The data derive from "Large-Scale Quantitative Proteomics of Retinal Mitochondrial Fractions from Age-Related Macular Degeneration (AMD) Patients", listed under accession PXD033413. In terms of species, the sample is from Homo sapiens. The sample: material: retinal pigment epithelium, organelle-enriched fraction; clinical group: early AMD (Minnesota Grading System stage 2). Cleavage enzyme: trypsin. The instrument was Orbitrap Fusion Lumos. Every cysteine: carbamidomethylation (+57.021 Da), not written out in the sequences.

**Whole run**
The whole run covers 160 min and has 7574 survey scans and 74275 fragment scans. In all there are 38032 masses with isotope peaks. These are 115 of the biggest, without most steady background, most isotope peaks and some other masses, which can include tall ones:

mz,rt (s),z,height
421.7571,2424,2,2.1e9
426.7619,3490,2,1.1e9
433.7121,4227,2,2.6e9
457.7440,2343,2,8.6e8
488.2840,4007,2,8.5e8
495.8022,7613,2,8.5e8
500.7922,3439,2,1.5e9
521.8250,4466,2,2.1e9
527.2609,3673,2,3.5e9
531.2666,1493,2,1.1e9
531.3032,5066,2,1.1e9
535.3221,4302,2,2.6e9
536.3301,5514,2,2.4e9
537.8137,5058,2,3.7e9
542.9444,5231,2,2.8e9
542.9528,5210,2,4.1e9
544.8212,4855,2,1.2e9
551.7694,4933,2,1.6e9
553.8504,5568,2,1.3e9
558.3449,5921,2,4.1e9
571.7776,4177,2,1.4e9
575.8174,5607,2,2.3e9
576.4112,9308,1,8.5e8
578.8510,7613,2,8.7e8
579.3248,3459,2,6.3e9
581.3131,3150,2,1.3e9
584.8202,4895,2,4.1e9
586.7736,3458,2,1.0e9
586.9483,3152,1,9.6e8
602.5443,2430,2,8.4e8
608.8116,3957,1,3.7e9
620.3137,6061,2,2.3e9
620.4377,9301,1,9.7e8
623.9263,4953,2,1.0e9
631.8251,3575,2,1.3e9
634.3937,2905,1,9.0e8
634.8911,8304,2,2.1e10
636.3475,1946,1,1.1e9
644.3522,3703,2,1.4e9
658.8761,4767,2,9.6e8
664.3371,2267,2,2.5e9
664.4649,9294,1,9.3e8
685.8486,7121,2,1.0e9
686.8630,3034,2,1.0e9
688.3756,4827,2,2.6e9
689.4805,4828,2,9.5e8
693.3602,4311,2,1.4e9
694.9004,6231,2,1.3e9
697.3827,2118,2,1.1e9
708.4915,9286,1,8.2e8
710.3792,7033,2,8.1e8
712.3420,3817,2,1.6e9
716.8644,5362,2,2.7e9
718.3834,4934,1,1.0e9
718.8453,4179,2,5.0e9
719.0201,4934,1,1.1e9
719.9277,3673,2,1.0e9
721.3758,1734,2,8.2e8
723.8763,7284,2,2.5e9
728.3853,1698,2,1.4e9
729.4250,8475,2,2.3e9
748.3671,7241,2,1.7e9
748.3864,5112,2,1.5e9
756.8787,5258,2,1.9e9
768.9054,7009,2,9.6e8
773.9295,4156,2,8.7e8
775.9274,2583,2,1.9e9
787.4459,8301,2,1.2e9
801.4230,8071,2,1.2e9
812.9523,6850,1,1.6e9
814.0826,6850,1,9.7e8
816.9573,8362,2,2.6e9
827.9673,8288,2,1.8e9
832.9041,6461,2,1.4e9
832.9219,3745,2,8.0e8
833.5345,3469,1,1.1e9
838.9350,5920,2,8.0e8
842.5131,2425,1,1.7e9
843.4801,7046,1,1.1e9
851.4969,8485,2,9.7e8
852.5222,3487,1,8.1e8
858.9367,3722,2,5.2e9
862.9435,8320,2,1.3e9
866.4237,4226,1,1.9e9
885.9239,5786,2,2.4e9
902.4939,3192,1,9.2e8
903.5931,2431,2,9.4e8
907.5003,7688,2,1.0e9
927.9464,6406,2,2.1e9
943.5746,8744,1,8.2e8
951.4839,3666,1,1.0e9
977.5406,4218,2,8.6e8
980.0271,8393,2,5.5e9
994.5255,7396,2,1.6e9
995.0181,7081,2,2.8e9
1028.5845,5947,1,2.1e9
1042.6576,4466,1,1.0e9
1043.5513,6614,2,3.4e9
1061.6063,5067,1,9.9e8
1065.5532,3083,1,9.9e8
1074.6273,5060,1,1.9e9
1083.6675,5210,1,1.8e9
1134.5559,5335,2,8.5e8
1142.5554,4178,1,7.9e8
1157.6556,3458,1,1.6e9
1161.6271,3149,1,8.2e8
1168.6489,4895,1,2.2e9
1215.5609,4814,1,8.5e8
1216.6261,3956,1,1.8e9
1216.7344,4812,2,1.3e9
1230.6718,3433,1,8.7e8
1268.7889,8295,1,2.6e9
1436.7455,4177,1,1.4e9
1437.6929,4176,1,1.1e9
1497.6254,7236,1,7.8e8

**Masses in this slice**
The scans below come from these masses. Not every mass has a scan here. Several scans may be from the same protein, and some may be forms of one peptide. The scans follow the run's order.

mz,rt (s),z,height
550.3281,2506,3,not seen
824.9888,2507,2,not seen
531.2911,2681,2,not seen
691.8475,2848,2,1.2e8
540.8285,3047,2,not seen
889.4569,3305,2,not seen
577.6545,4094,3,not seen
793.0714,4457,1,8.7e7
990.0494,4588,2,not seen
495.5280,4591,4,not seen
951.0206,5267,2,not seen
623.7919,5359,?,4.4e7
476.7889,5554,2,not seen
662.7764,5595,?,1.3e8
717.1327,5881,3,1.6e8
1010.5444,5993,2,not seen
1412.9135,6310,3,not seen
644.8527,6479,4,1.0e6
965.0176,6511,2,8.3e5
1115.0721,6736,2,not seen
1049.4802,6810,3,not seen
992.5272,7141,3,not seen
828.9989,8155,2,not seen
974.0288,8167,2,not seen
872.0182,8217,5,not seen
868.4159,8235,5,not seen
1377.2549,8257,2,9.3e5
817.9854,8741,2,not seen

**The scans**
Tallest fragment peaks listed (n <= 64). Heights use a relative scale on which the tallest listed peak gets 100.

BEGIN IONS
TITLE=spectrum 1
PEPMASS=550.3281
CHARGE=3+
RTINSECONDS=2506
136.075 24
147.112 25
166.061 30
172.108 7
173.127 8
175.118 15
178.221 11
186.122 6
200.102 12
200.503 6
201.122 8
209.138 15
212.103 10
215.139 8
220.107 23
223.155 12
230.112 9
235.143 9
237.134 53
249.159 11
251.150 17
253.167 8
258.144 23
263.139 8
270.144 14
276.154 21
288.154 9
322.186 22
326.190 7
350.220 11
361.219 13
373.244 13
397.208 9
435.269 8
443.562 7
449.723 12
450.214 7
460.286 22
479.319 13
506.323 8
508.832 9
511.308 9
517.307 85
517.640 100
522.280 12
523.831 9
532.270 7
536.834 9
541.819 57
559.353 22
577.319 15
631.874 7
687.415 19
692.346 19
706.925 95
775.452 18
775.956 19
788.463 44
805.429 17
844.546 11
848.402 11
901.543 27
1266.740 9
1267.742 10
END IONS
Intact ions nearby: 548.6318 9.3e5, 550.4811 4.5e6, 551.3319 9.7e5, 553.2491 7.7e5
Peak identities: 517.640 [y13+++ isotope] | 706.925 [y12++] | 517.307 [y13+++] | 237.134 [b2] | 147.112 [y1] | 258.144 [y2-H2O] | 276.154 [y2] | 775.956 [y13++ isotope] | 692.346 [y6] | 687.415 [b12++] | 775.452 [y13++] | 805.429 [y7] | 209.138 [a2] | 577.319 [y5] | 479.319 [b8++] | 844.546 [b7] | 350.220 [b3] | 536.834 [b9++] | 506.323 [b4]
Likeliest peptide: VHLRPLKLDSTLEK
Confidence: almost certain, 99%
Source protein: Mitochondrial inner membrane m-AAA protease component AFG3L2 (AFG3L2, Q9Y4W6)

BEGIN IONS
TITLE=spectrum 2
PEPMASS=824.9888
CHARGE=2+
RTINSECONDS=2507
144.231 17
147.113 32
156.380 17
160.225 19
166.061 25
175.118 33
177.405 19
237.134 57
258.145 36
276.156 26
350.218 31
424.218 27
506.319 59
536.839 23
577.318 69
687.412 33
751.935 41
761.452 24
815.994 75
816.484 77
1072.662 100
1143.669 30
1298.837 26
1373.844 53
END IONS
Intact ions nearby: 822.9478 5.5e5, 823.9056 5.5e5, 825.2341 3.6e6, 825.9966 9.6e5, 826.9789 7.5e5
Same neutral mass as scan 1, at another charge and at about the same time. Shared peaks include that scan's b2, b3, b4, b9++, b12++, y1, y2 and y5.
Peak identities: 1072.662 [b9] | 816.484 [prec-NH3++] | 815.994 [prec-H2O++] | 577.318 [y5] | 506.319 [b4] | 237.134 [b2] | 1373.844 [b12] | 751.935 [b13++] | 258.145 [y2-H2O] | 687.412 [b12++] | 147.113 [y1] | 350.218 [b3] | 1143.669 [y10] | 276.156 [y2] | 536.839 [b9++]
Likeliest peptide: VHLRPLKLDSTLEK
Confidence: highly likely, 90%
Source protein: Mitochondrial inner membrane m-AAA protease component AFG3L2 (AFG3L2, Q9Y4W6)

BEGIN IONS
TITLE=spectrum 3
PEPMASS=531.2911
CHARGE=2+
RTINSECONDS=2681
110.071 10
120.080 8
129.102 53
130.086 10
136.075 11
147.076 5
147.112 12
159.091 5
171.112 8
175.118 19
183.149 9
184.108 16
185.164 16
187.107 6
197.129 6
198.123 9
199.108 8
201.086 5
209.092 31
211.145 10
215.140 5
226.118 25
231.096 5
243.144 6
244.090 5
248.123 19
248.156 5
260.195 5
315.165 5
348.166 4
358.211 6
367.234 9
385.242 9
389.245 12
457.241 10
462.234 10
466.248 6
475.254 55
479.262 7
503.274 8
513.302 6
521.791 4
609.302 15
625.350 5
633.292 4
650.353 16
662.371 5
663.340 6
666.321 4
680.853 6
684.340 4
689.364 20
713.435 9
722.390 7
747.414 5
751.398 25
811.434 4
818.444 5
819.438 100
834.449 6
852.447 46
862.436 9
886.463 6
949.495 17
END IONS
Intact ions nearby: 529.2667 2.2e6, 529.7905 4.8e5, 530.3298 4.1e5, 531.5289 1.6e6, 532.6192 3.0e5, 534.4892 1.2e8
Peak identities: 819.438 [y7] | 129.102 [y1-H2O] | 226.118 [b2-NH3] | 609.302 [y5] | 147.112 [y1] | 462.234 [y4] | 130.086 [y1-NH3] | 120.080 [immonium F] | 722.390 [y6] | 479.262 [int LFFA] | 358.211 [int PLF] | 243.144 [b2] | 315.165 [y3] | 747.414 [b6]
Likeliest peptide: NKPLFFAD(-18.01)K
Confidence: highly likely, 85%
Source protein: Annexin A6 (ANXA6, P08133)

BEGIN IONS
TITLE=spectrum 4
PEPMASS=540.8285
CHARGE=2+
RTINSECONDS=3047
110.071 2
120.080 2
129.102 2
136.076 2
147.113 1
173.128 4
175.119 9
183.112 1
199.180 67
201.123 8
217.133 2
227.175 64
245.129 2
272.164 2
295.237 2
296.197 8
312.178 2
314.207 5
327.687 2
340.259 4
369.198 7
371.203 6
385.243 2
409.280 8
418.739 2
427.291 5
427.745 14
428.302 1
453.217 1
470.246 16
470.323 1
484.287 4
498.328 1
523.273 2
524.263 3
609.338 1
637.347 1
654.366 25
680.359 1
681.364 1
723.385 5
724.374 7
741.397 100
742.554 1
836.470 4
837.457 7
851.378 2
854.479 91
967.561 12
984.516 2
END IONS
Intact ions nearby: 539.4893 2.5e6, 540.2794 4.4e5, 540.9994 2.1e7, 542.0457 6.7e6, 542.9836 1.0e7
Peak identities: 741.397 [y7] | 854.479 [y8] | 199.180 [a2] | 227.175 [b2] | 654.366 [y6] | 470.246 [y4] | 427.745 [y8++] | 967.561 [y9] | 175.119 [y1] | 409.280 [b4-H2O] | 296.197 [int LIS-H2O] | 201.123 [int IS] | 837.457 [y8-NH3] | 369.198 [y3] | 724.374 [y7-NH3] | 371.203 [y7++] | 314.207 [int LIS] | 723.385 [y7-H2O] | 427.291 [b4] | 340.259 [b3] | 173.128 [int IS-CO] | 836.470 [y8-H2O] | 484.287 [y9++] | 110.071 [immonium H] | 385.243 [int ISLA] | 523.273 [y5-H2O] | 312.178 [y2] | 327.687 [y6++] | 418.739 [y8-H2O++] | 183.112 [int IS-H2O] | 453.217 [y4-NH3] | 637.347 [y6-NH3]
Likeliest peptide: ILISLATGHR
Confidence: almost certain, 99%
Source protein: Annexin A6 (ANXA6, P08133)

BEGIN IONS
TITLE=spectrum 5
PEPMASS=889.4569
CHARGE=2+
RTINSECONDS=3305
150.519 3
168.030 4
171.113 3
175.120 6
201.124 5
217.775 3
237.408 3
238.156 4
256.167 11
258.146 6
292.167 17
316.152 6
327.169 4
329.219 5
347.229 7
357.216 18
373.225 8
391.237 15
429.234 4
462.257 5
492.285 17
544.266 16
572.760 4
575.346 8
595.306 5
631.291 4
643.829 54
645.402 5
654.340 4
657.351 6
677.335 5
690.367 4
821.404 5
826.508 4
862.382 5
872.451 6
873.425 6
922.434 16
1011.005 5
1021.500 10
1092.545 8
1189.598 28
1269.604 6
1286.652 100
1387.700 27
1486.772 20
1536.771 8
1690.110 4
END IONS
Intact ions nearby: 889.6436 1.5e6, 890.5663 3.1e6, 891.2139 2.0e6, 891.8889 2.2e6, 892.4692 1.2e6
Peak identities: 1286.652 [y12] | 643.829 [y12++] | 1189.598 [y11] | 1387.700 [y13] | 1486.772 [y14] | 492.285 [b4] | 292.167 [b2] | 922.434 [y8] | 391.237 [b3] | 1021.500 [y9] | 373.225 [b3-H2O] | 1092.545 [y10] | 175.120 [y1] | 258.146 [int VTG] | 677.335 [y5] | 595.306 [y11++] | 329.219 [int KVT] | 201.124 [int VT] | 171.113 [int AV]
Likeliest peptide: YKVTPPAVTGSPEFER
Confidence: almost certain, 99%
Source protein: Microsomal glutathione S-transferase 2 (MGST2, Q99735)

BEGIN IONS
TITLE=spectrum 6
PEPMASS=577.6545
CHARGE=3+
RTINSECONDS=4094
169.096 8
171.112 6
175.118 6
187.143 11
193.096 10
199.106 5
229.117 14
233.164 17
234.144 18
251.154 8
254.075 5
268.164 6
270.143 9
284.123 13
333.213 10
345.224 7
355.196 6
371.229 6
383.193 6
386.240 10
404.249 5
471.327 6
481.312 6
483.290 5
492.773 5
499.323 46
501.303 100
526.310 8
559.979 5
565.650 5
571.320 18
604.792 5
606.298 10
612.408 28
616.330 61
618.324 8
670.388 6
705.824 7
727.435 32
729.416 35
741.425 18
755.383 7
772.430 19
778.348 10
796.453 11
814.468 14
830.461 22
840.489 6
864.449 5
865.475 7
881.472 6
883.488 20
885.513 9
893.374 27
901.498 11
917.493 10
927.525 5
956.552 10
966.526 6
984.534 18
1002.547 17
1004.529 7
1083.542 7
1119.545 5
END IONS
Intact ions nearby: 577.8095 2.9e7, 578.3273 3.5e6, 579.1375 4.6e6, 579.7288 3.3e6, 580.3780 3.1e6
Peak identities: 501.303 [y5] | 616.330 [y6] | 499.323 [b5] | 729.416 [y7] | 727.435 [b7] | 612.408 [b6] | 830.461 [y8] | 883.488 [b9-H2O] | 234.144 [y2] | 984.534 [b10-H2O] | 1002.547 [b10] | 229.117 [int ID] | 814.468 [b8] | 284.123 [int DPA] | 796.453 [b8-H2O] | 901.498 [b9] | 917.493 [y9] | 333.213 [y3] | 386.240 [b4] | 251.154 [y5++] | 169.096 [b2-NH3] | 1004.529 [y10] | 355.196 [int PAVS] | 268.164 [int PAV] | 471.327 [a5] | 371.229 [int GSLL] | 383.193 [int DPAV] | 481.312 [b5-H2O] | 171.112 [int AV] | 492.773 [b10-H2O++] | 483.290 [y5-H2O] | 404.249 [y4] | 1119.545 [y11]
Likeliest peptide: KGSLLIDSSTIDPAVSK
Confidence: almost certain, 99%
Source protein: 3-hydroxyisobutyrate dehydrogenase, mitochondrial (HIBADH, P31937)

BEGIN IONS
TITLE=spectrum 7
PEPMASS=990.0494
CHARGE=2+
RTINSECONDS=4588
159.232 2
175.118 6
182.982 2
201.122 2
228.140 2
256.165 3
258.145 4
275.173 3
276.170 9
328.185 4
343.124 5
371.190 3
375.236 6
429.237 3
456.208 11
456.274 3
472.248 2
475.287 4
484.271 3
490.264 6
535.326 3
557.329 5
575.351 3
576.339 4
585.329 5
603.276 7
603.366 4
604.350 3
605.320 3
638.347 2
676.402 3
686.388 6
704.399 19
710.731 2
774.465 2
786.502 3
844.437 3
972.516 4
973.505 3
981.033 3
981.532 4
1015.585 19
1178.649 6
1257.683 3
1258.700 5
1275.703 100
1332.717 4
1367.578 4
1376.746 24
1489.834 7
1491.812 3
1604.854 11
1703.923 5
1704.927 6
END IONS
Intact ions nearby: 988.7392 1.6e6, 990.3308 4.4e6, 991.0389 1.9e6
Peak identities: 1275.703 [b11] | 1376.746 [y12] | 1015.585 [y9] | 704.399 [b6] | 1604.854 [y14] | 276.170 [b2] | 1489.834 [y13] | 490.264 [b4] | 1178.649 [y10] | 686.388 [b6-H2O] | 1704.927 [y15 isotope] | 175.118 [y1] | 375.236 [b3] | 1703.923 [y15] | 981.532 [prec-NH3++] | 328.185 [int VDL] | 676.402 [a6] | 981.033 [prec-H2O++] | 1257.683 [b11-H2O] | 638.347 [b11++] | 472.248 [b4-H2O] | 201.122 [int IS]
Likeliest peptide: FKVDLTPYPTISSINKR
Confidence: almost certain, 99%
Source protein: Maleylacetoacetate isomerase (GSTZ1, O43708)

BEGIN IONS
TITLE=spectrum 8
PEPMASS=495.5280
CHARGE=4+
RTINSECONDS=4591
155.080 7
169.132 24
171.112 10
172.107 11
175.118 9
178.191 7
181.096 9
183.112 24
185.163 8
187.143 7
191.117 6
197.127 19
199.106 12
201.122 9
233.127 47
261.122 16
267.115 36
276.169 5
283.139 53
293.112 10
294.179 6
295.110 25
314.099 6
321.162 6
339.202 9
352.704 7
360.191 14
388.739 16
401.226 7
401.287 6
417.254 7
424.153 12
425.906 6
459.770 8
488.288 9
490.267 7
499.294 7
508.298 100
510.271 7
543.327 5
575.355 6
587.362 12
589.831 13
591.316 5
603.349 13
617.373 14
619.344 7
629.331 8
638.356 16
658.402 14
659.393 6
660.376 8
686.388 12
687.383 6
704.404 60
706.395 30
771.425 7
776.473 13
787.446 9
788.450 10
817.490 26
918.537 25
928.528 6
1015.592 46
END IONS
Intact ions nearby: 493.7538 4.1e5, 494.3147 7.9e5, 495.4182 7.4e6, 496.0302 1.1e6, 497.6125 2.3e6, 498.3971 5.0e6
Same neutral mass as scan 7, in a different charge state and at about the same time. Shared peaks include that scan's b2, b4, b6, b11++, y1 and y9.
Peak identities: 508.298 [y9++] | 704.404 [b6] | 233.127 [int PY-CO] | 1015.592 [y9] | 817.490 [y7] | 918.537 [y8] | 183.112 [int IS-H2O] | 261.122 [int PY] | 638.356 [b11++] | 617.373 [y5] | 603.349 [b5] | 589.831 [y10++] | 199.106 [int TP] | 686.388 [b6-H2O] | 171.112 [int TP-CO] | 339.202 [y9+++] | 175.118 [y1] | 201.122 [int IS] | 181.096 [int TP-H2O] | 459.770 [y8++] | 352.704 [b6++] | 499.294 [y9-H2O++] | 417.254 [y3] | 401.226 [b7++] | 490.267 [b4] | 425.906 [y11+++] | 575.355 [a5] | 276.169 [b2]
Likeliest peptide: FKVDLTPYPTISSINKR
Confidence: almost certain, 99%
Source protein: Maleylacetoacetate isomerase (GSTZ1, O43708)

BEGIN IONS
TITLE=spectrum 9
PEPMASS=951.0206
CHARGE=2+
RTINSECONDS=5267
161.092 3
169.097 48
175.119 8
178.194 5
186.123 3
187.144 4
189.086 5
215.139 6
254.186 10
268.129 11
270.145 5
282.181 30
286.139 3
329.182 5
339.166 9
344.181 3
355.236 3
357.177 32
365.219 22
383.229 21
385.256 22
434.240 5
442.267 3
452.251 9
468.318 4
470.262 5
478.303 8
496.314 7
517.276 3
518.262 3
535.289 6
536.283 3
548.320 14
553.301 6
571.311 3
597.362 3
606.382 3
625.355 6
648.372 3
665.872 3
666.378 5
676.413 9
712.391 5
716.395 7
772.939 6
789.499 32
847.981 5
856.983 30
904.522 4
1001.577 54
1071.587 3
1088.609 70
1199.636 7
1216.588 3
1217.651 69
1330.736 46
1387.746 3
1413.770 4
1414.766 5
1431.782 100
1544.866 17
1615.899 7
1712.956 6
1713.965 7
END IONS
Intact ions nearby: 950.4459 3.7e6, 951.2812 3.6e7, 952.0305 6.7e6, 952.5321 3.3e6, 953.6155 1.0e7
Peak identities: 1431.782 [y12] | 1088.609 [y9] | 1217.651 [y10] | 1001.577 [y8] | 169.097 [int PA] | 1330.736 [y11] | 357.177 [b4] | 789.499 [y6] | 282.181 [int PAI] | 856.983 [y15++] | 385.256 [y3] | 383.229 [int TPAI] | 1544.866 [y13] | 548.320 [y4] | 268.129 [b3-H2O] | 339.166 [b4-H2O] | 676.413 [y5] | 452.251 [b5-H2O] | 175.119 [y1] | 1615.899 [y14] | 716.395 [y12++] | 1199.636 [y10-H2O] | 1713.965 [y15 isotope] | 496.314 [int PAITL] | 772.939 [y13++] | 215.139 [int IT] | 553.301 [b6-H2O] | 1712.956 [y15] | 625.355 [int PAITLE] | 666.378 [b7-H2O] | 189.086 [b2] | 470.262 [b5] | 329.182 [a4] | 1414.766 [y12-NH3] | 270.145 [int TPA] | 847.981 [y15-H2O++] | 1413.770 [y12-H2O] | 187.144 [int IT-CO] | 904.522 [y7] | 571.311 [b6] | 161.092 [a2] | 442.267 [a5] | 286.139 [b3] | 344.181 [int TLE] | 665.872 [y11++] | 1071.587 [y9-NH3]
Likeliest peptide: STPAITLESPDIKYPLR
Confidence: almost certain, 99%
Source protein: NADH-cytochrome b5 reductase 3 (CYB5R3, P00387)

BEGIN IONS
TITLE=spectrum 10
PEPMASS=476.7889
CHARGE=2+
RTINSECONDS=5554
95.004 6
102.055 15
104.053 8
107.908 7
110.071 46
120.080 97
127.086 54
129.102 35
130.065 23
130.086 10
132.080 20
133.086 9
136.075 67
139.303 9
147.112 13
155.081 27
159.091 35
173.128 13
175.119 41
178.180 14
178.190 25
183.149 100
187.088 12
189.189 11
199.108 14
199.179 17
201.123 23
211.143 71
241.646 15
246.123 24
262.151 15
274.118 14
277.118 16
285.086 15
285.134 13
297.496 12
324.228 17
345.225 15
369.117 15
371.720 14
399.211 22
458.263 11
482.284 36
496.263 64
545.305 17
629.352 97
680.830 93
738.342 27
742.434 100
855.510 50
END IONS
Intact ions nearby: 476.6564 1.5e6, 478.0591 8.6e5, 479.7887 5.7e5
Peak identities: 183.149 [a2] | 742.434 [y6] | 629.352 [y5] | 120.080 [immonium F] | 211.143 [b2] | 855.510 [y7] | 110.071 [immonium H] | 175.119 [y1] | 482.284 [y4] | 324.228 [b3] | 241.646 [y4++] | 345.225 [y3] | 371.720 [y6++] | 285.134 [int FH]
Likeliest peptide: PLIFHLGR
Confidence: almost certain, 99%
Source protein: N-acetylgalactosamine-6-sulfatase (GALNS, P34059)

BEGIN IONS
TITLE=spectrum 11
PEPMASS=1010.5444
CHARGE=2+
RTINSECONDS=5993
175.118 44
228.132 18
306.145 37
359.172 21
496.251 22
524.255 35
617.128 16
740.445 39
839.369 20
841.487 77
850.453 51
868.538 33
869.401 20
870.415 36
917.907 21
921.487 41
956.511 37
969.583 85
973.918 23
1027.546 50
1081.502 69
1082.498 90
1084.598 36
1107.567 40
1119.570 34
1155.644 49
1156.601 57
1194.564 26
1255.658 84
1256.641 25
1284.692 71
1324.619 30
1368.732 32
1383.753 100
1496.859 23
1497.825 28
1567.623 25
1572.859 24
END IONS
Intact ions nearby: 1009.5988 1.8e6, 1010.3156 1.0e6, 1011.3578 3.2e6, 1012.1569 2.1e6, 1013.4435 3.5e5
Peak identities: 1383.753 [y13] | 969.583 [y9] | 1284.692 [y12] | 1155.644 [y11] | 306.145 [int FTG] | 1084.598 [y10] | 524.255 [b5] | 868.538 [y8] | 1496.859 [y14] | 359.172 [b4-H2O]
Likeliest peptide: AFTGFIVEADTPGIQIGRK
Confidence: highly likely, 90%
Source protein: Medium-chain specific acyl-CoA dehydrogenase, mitochondrial (ACADM, P11310)

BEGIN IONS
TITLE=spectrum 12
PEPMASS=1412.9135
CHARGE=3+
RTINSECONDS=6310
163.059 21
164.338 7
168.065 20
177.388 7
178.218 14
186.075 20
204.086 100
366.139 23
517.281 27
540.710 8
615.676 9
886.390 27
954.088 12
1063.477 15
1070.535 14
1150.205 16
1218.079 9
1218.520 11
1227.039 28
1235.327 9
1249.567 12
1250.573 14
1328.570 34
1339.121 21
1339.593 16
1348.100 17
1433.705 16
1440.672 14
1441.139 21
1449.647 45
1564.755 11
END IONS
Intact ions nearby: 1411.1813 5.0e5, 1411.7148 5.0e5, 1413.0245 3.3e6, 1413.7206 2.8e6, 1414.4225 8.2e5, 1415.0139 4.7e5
Peak identities: 204.086 [HexNAc] | 1449.647 [Y1++] | 1227.039 [y20++] | 517.281 [y4] | 366.139 [HexHexNAc] | 168.065 [HexNAc-2H2O] | 186.075 [HexNAc-H2O] | 1348.100 [Y0++] | 1433.705 [y11] | 1063.477 [y8] | 1250.573 [y9 isotope] | 1249.567 [y9] | 1564.755 [y12] | 1218.520 [b20++]
Likeliest peptide: ELPGVCN(+1540.53)ETMMALWEECKPCLK at M+1
Confidence: highly likely, 90%
Source protein: Clusterin (CLU, P10909)

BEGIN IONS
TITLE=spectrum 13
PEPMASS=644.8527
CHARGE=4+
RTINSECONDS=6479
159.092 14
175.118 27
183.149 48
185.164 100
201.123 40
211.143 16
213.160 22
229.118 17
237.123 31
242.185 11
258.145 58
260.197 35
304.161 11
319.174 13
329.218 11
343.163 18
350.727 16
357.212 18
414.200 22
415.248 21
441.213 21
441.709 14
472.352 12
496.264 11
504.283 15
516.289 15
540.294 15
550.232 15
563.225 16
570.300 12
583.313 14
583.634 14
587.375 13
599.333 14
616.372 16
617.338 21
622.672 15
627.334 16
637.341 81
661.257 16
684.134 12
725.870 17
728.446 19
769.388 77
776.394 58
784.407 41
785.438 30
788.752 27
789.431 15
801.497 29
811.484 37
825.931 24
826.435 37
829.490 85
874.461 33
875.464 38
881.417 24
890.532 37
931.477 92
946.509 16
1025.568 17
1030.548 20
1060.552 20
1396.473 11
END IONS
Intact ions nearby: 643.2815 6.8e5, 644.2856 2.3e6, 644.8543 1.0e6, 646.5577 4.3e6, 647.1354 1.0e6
Peak identities: 185.164 [a2] | 829.490 [b7] | 769.388 [y14++] | 811.484 [b7-H2O] | 826.435 [y15++ isotope] | 890.532 [y8] | 260.197 [y2] | 874.461 [y16++] | 801.497 [a7] | 788.752 [y21+++] | 825.931 [y15++] | 213.160 [b2] | 415.248 [b7++] | 728.446 [b6] | 725.870 [y13++] | 516.289 [int VRPY] | 583.313 [y16+++] | 587.375 [y5] | 472.352 [y4] | 242.185 [y2-H2O]
Likeliest peptide: LVVRPYTPISSDDDKGFVDLVIK
Confidence: highly likely, 90%
Source protein: NADH-cytochrome b5 reductase 3 (CYB5R3, P00387)

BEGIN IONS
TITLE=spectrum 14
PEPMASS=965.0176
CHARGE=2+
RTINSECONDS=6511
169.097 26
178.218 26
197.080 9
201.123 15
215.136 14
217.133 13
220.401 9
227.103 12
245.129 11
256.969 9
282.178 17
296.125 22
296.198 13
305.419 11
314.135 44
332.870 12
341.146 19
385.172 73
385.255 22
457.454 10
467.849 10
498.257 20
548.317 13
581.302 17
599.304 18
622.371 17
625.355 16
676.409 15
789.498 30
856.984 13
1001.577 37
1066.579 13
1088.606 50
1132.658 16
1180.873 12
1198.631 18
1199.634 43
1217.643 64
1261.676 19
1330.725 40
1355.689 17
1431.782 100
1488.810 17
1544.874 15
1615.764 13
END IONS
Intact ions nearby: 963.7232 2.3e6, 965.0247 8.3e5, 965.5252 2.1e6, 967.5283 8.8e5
Against scan 9, this peptide measures about 27.99 Da heavier. The peaks in common include that scan's y6, y8, y9, y10, y11, y12, y13 and y15++. Moved by the same mass: scan 9's b3 to 314.135, b4 to 385.172, b5 to 498.257, b6 to 599.304.
Peak identities: 1431.782 [y12] | 385.172 [b4] | 1217.643 [y10] | 1088.606 [y9] | 314.135 [b3] | 1199.634 [y10-H2O] | 1330.725 [y11] | 1001.577 [y8] | 789.498 [y6] | 169.097 [int PA] | 385.255 [y3] | 296.125 [b3-H2O] | 498.257 [b5] | 599.304 [b6] | 282.178 [int PAI] | 625.355 [int PAITLE] | 1544.874 [y13] | 676.409 [y5] | 548.317 [y4] | 856.984 [y15++]
Likeliest peptide: (+27.99)-STPAITLESPDIKYPLR
Confidence: more likely than not, 65%
Close rivals: S(+27.99)TPAITLESPDIKYPLR [less likely, 20%]; ST(+27.99)PAITLESPDIKYPLR [less likely, 10%]
These differ only in where the modification sits.
Source protein: NADH-cytochrome b5 reductase 3 (CYB5R3, P00387)

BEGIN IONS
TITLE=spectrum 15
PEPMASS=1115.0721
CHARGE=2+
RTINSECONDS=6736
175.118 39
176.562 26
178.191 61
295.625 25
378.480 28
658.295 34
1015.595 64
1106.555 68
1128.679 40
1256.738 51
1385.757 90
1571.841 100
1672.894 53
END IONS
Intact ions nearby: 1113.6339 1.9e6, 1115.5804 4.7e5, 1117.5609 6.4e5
Peak identities: 1571.841 [y13] | 1385.757 [y12] | 1106.555 [prec-NH3++] | 1015.595 [y9] | 1672.894 [y14] | 1256.738 [y11] | 1128.679 [y10] | 175.118 [y1] | 658.295 [b6]
Likeliest peptide: AFNSHTWEQLGTLQLLSQR
Confidence: highly likely, 90%
Source protein: Protein ABHD14A (ABHD14A, Q9BUJ0)

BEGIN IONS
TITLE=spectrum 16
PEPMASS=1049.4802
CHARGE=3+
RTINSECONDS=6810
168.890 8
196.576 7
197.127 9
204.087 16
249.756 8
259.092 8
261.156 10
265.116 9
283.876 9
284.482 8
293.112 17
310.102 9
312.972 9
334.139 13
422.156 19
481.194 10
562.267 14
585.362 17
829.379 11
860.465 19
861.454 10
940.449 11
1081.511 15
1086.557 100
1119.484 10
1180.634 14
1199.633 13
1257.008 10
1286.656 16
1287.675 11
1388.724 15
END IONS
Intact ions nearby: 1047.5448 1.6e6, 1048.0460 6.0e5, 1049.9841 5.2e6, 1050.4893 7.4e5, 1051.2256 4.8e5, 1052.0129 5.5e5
Peak identities: 1086.557 [y9] | 422.156 [int YEE] | 860.465 [y7] | 293.112 [int YE] | 1286.656 [y11] | 1081.511 [y20++] | 562.267 [y4] | 334.139 [b3-H2O] | 1199.633 [y10] | 481.194 [b4] | 261.156 [y2] | 265.116 [int TY] | 259.092 [int EE]
Likeliest peptide: STYEEFVEGTGSLDEDTSLPEGLKDWNK
Confidence: highly likely, 90%
Source protein: Mitochondrial inner membrane m-AAA protease component AFG3L2 (AFG3L2, Q9Y4W6)

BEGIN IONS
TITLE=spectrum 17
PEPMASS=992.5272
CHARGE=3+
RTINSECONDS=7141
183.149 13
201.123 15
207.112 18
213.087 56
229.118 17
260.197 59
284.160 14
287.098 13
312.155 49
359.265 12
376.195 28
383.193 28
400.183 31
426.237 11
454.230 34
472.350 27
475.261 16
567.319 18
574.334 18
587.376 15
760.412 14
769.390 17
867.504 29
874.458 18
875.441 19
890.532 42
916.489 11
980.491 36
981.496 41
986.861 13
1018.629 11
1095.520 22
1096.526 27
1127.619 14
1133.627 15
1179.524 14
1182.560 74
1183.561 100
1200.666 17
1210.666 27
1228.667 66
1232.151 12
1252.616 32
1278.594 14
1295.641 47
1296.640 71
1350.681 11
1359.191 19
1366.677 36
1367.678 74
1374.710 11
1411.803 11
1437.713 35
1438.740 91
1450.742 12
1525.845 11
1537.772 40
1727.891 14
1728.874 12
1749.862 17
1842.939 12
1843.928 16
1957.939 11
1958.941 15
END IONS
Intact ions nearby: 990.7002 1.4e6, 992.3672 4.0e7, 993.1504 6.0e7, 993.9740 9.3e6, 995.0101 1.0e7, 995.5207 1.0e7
Against scan 13, this peptide measures about 399.18 Da heavier. Shared peaks include scan 13's y2, y4, y5, y8, y14++ and y16++. Moved by the same mass: scan 13's b6 to 1127.619 (b10 here), b7 to 1228.667 (b11 here).
Peak identities: 1228.667 [b11] | 260.197 [y2] | 890.532 [y8] | 1537.772 [y14] | 1252.616 [b23++] | 400.183 [b4] | 867.504 [b8] | 472.350 [y4] | 1210.666 [b11-H2O] | 874.458 [y16++] | 1200.666 [a11] | 229.118 [b2] | 769.390 [y14++] | 1958.941 [b18 isotope] | 587.376 [y5] | 201.123 [a2] | 1127.619 [b10] | 1727.891 [b16] | 287.098 [int DGN] | 986.861 [prec-NH3+++] | 1450.742 [y13] | 1232.151 [y22++] | 359.265 [y3] | 1018.629 [y9] | 1525.845 [b14] | 916.489 [y25+++] | 1957.939 [b18]
Likeliest peptide: IDGNLVVRPYTPISSDDDKGFVDLVIK
Confidence: almost certain, 99%
Source protein: NADH-cytochrome b5 reductase 3 (CYB5R3, P00387)
Probably mixed in: AYPDVAALSDGYWVVSNR (2+, m/z 991.98): 376.195 [y3] | 475.261 [y4] | 574.334 [y5] | 760.412 [y6] | 980.491 [y8] | 1095.520 [y9] | 1182.560 [y10] | 1295.641 [y11] | 1366.677 [y12] | 1437.713 [y13]

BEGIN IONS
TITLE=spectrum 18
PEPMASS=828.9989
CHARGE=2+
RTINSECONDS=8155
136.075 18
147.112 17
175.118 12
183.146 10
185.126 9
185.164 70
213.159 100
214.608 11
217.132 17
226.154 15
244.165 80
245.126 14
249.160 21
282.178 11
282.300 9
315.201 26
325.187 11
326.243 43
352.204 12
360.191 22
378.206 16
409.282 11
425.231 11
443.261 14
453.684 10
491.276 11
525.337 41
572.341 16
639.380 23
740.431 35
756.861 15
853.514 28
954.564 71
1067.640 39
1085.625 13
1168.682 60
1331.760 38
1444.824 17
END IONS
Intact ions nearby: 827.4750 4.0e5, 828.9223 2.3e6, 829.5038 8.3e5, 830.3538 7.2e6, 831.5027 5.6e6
Peak identities: 213.159 [b2] | 244.165 [y2] | 954.564 [y9] | 185.164 [a2] | 1168.682 [y11] | 326.243 [b3] | 525.337 [y5] | 1067.640 [y10] | 1331.760 [y12] | 740.431 [y7] | 853.514 [y8] | 315.201 [y3] | 639.380 [y6] | 136.075 [immonium Y] | 1444.824 [y13] | 147.112 [y1] | 572.341 [b5-H2O] | 226.154 [y2-H2O] | 282.178 [int PLA] | 325.187 [int NPL] | 185.126 [int LA]
Likeliest peptide: VILYTITLTNPLAPK
Confidence: almost certain, 99%
Source protein: Protein Aster-B (GRAMD1B, Q3KR37)

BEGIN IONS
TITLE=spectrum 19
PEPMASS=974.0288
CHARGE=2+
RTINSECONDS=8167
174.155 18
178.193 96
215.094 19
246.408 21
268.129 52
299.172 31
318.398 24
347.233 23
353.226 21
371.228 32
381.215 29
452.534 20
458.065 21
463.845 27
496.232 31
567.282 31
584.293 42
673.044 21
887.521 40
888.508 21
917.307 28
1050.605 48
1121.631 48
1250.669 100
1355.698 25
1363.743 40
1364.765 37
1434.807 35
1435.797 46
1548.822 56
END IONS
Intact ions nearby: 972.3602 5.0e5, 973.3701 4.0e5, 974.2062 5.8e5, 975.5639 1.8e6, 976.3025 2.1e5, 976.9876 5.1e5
Peak identities: 1250.669 [y12] | 1548.822 [y15] | 268.129 [b3-H2O] | 1050.605 [y10] | 1121.631 [y11] | 584.293 [b6] | 887.521 [y9] | 1363.743 [y13] | 1434.807 [y14] | 496.232 [b5-NH3] | 567.282 [b6-NH3] | 381.215 [b4-H2O]
Likeliest peptide: PTSINAIEAYSGANGILKK
Confidence: highly likely, 90%
Source protein: 3-hydroxyisobutyrate dehydrogenase, mitochondrial (HIBADH, P31937)

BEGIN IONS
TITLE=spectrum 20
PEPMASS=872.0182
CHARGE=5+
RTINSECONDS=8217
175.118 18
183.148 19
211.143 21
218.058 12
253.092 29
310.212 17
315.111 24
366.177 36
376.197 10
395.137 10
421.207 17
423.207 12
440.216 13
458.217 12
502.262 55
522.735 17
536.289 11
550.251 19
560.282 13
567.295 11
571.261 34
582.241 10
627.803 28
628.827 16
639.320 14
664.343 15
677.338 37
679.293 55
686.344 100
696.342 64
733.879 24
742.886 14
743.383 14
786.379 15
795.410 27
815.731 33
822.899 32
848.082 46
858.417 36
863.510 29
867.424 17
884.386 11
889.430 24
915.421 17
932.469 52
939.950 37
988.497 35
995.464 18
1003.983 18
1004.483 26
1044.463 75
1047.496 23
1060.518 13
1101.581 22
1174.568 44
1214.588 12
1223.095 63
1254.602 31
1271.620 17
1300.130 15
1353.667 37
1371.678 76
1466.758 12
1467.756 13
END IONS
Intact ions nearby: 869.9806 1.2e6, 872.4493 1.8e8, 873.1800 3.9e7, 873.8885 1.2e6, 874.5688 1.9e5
Peak identities: 686.344 [y12++] | 1371.678 [y12] | 1044.463 [b9] | 696.342 [y6] | 1223.095 [y21++] | 502.262 [y4] | 679.293 [int PPPEEE] | 932.469 [y8] | 848.082 [y22+++] | 1174.568 [y20++] | 677.338 [b12++] | 939.950 [y16++] | 1353.667 [b12] | 366.177 [b3] | 858.417 [y15++] | 571.261 [b10++] | 815.731 [y21+++] | 822.899 [y14++] | 1254.602 [b11] | 253.092 [b2] | 627.803 [b11++] | 795.410 [y7] | 1004.483 [y17++ isotope] | 315.111 [int CGP] | 733.879 [b13++] | 1047.496 [y9] | 211.143 [int LP] | 550.251 [int PPPEE] | 183.148 [int LP-CO] | 1003.983 [y17++] | 995.464 [y17-NH3++] | 175.118 [y1] | 915.421 [b8] | 1271.620 [y22++] | 310.212 [int PLV] | 421.207 [int PPPE] | 522.735 [b9++] | 1300.130 [y23++] | 786.379 [b7] | 743.383 [y13++ isotope] | 742.886 [y13++] | 639.320 [y5] | 1467.756 [b13 isotope] | 440.216 [int PNLD] | 560.282 [b5] | 1060.518 [y18++] | 1466.758 [b13] | 1214.588 [y21-NH3++] | 458.217 [b8++] | 218.058 [int CG] | 423.207 [int PPPM] | 536.289 [int PPPMI] | 567.295 [int PPMIQ] | 582.241 [int PPEEE] | 395.137 [int YAC]
Likeliest peptide: DHLPPPEEEPLVLMCGPPPMIQYACLPNLDHVGHPTER
Confidence: almost certain, 99%
Source protein: NADH-cytochrome b5 reductase 3 (CYB5R3, P00387)

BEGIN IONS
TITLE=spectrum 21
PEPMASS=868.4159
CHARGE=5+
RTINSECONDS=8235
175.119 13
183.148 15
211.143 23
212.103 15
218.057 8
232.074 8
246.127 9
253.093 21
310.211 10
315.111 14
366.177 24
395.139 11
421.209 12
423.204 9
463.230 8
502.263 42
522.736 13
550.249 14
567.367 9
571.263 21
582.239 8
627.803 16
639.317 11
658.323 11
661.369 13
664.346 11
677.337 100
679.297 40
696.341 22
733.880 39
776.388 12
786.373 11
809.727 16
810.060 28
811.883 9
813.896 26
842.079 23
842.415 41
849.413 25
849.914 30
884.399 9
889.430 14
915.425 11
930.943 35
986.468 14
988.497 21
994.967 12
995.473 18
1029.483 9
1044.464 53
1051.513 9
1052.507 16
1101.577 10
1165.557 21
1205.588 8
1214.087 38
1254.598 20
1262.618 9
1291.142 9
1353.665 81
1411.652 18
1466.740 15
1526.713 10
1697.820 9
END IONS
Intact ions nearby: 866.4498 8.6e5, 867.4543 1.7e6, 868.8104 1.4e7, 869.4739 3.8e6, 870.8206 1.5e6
Compared with scan 20, this peptide measures about 18.01 Da lighter. Shared peaks include scan 20's b12, b12++, b13, b13++, y1, y4, y5 and y6. Shifted by that mass, divided by the ion's charge: that scan's y9 to 1029.483, y14++ to 813.896, y15++ to 849.413, y16++ to 930.943, y17++ to 994.967.
Peak identities: 677.337 [b12++] | 1353.665 [b12] | 1044.464 [b9] | 502.263 [y4] | 842.415 [y22+++ isotope] | 679.297 [int PPPEEE] | 733.880 [b13++] | 1214.087 [y21++] | 930.943 [y16++] | 849.914 [y15++ isotope] | 810.060 [y21+++ isotope] | 813.896 [y14++] | 849.413 [y15++] | 366.177 [b3] | 842.079 [y22+++] | 211.143 [int LP] | 696.341 [y6] | 1165.557 [y20++] | 571.263 [b10++] | 253.093 [b2] | 1254.598 [b11] | 995.473 [y17++ isotope] | 627.803 [b11++] | 809.727 [y21+++] | 183.148 [int LP-CO] | 212.103 [int PN] | 1466.740 [b13] | 550.249 [int PPPEE] | 986.468 [y17-NH3++] | 315.111 [int CGP] | 522.736 [b9++] | 175.119 [y1] | 421.209 [int PPPE] | 994.967 [y17++] | 639.317 [y5] | 395.139 [int YAC] | 915.425 [b8] | 786.373 [b7] | 664.346 [int PPPMIQ] | 310.211 [int PLV] | 1029.483 [y9] | 1051.513 [y18++] | 1697.820 [y15] | 1262.618 [y22++] | 423.204 [int PPPM] | 232.074 [int AC] | 582.239 [int PPEEE] | 463.230 [b4] | 218.057 [int CG]
Likeliest peptide: DHLPPPEEEPLVLMCGPPPMIQYACLPNLD(-18.01)HVGHPTER
Confidence: highly likely, 85%
Source protein: NADH-cytochrome b5 reductase 3 (CYB5R3, P00387)

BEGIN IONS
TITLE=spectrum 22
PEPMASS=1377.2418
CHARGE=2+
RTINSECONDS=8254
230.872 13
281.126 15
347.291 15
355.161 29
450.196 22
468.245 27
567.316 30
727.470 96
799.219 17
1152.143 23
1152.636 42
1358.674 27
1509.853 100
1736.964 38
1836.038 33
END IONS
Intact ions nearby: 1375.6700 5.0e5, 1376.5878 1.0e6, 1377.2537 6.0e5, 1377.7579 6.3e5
Peak identities: 1509.853 [y13] | 727.470 [y6] | 1152.636 [y21++ isotope] | 1736.964 [y16] | 1836.038 [y17] | 355.161 [int PQE] | 468.245 [int PQEI] | 1152.143 [y21++] | 450.196 [b4]
Likeliest peptide: NAYTPQEIVGGIPDSEQLLPELLKK at M+1
Confidence: about even, 60%
Source protein: N-acetylgalactosamine-6-sulfatase (GALNS, P34059), if the peptide is right

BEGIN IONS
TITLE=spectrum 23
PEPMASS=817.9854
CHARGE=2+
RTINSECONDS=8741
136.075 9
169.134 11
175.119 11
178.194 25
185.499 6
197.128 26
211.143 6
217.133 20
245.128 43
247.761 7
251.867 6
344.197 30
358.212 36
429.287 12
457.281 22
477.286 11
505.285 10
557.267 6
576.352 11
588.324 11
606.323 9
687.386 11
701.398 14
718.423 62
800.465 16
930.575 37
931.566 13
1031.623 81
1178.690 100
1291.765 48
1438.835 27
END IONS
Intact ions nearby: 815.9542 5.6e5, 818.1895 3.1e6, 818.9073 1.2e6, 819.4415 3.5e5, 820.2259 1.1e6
Peak identities: 1178.690 [y10] | 1031.623 [y9] | 718.423 [y6] | 1291.765 [y11] | 245.128 [int PF] | 930.575 [y8] | 358.212 [int PFL] | 344.197 [b3] | 1438.835 [y12] | 197.128 [b2] | 457.281 [b4] | 217.133 [int PF-CO] | 800.465 [b7-H2O] | 701.398 [y6-NH3] | 429.287 [a4] | 687.386 [b6-H2O] | 175.119 [y1] | 169.134 [a2] | 606.323 [int PFLFT]
Likeliest peptide: VPFLFTIVPFSVLR
Confidence: almost certain, 99%
Source protein: Lysosomal proton-coupled steroid conjugate and bile acid symporter SLC46A3 (SLC46A3, Q7Z3Q1)

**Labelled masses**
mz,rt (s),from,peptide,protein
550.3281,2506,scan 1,VHLRPLKLDSTLEK,AFG3L2
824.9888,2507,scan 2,VHLRPLKLDSTLEK,AFG3L2
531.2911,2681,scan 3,NKPLFFAD(-18.01)K,ANXA6
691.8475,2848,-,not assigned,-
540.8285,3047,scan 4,ILISLATGHR,ANXA6
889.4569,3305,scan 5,YKVTPPAVTGSPEFER,MGST2
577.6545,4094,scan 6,KGSLLIDSSTIDPAVSK,HIBADH
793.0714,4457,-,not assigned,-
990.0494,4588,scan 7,FKVDLTPYPTISSINKR,GSTZ1
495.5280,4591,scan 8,FKVDLTPYPTISSINKR,GSTZ1
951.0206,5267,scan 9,STPAITLESPDIKYPLR,CYB5R3
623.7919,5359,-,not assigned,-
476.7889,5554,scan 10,PLIFHLGR,GALNS
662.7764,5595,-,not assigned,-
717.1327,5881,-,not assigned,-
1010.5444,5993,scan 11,AFTGFIVEADTPGIQIGRK,ACADM
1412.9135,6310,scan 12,ELPGVCN(+1540.53)ETMMALWEECKPCLK at M+1,CLU
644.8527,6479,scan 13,LVVRPYTPISSDDDKGFVDLVIK,CYB5R3
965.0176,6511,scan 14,(+27.99)-STPAITLESPDIKYPLR (site uncertain),CYB5R3
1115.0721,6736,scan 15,AFNSHTWEQLGTLQLLSQR,ABHD14A
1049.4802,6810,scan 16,STYEEFVEGTGSLDEDTSLPEGLKDWNK,AFG3L2
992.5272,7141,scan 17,IDGNLVVRPYTPISSDDDKGFVDLVIK,CYB5R3
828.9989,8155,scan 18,VILYTITLTNPLAPK,GRAMD1B
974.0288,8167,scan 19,PTSINAIEAYSGANGILKK,HIBADH
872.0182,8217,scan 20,DHLPPPEEEPLVLMCGPPPMIQYACLPNLDHVGHPTER,CYB5R3
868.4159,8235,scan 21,DHLPPPEEEPLVLMCGPPPMIQYACLPNLD(-18.01)HVGHPTER,CYB5R3
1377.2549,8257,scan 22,NAYTPQEIVGGIPDSEQLLPELLKK at M+1 (uncertain),"GALNS, if the peptide is right"
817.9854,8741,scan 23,VPFLFTIVPFSVLR,SLC46A3

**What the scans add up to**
- Scans 1, 2 and 16: 2 peptides of Mitochondrial inner membrane m-AAA protease component AFG3L2 (AFG3L2, Q9Y4W6). These scans cover residues 489-502 and 754-781 of its 797 residues.
- Scans 3 and 4: 2 peptides of Annexin A6 (ANXA6, P08133). These scans cover residues 500-509 and 599-607 of its 673 residues.
- Scans 6 and 19: 2 peptides of 3-hydroxyisobutyrate dehydrogenase, mitochondrial (HIBADH, P31937). These scans cover residues 104-122 and 125-141 of its 336 residues.
- Scans 9, 13, 14, 17, 20 and 21: 4 peptides of NADH-cytochrome b5 reductase 3 (CYB5R3, P00387). These scans cover residues 30-46, 85-111 and 260-297 of its 301 residues.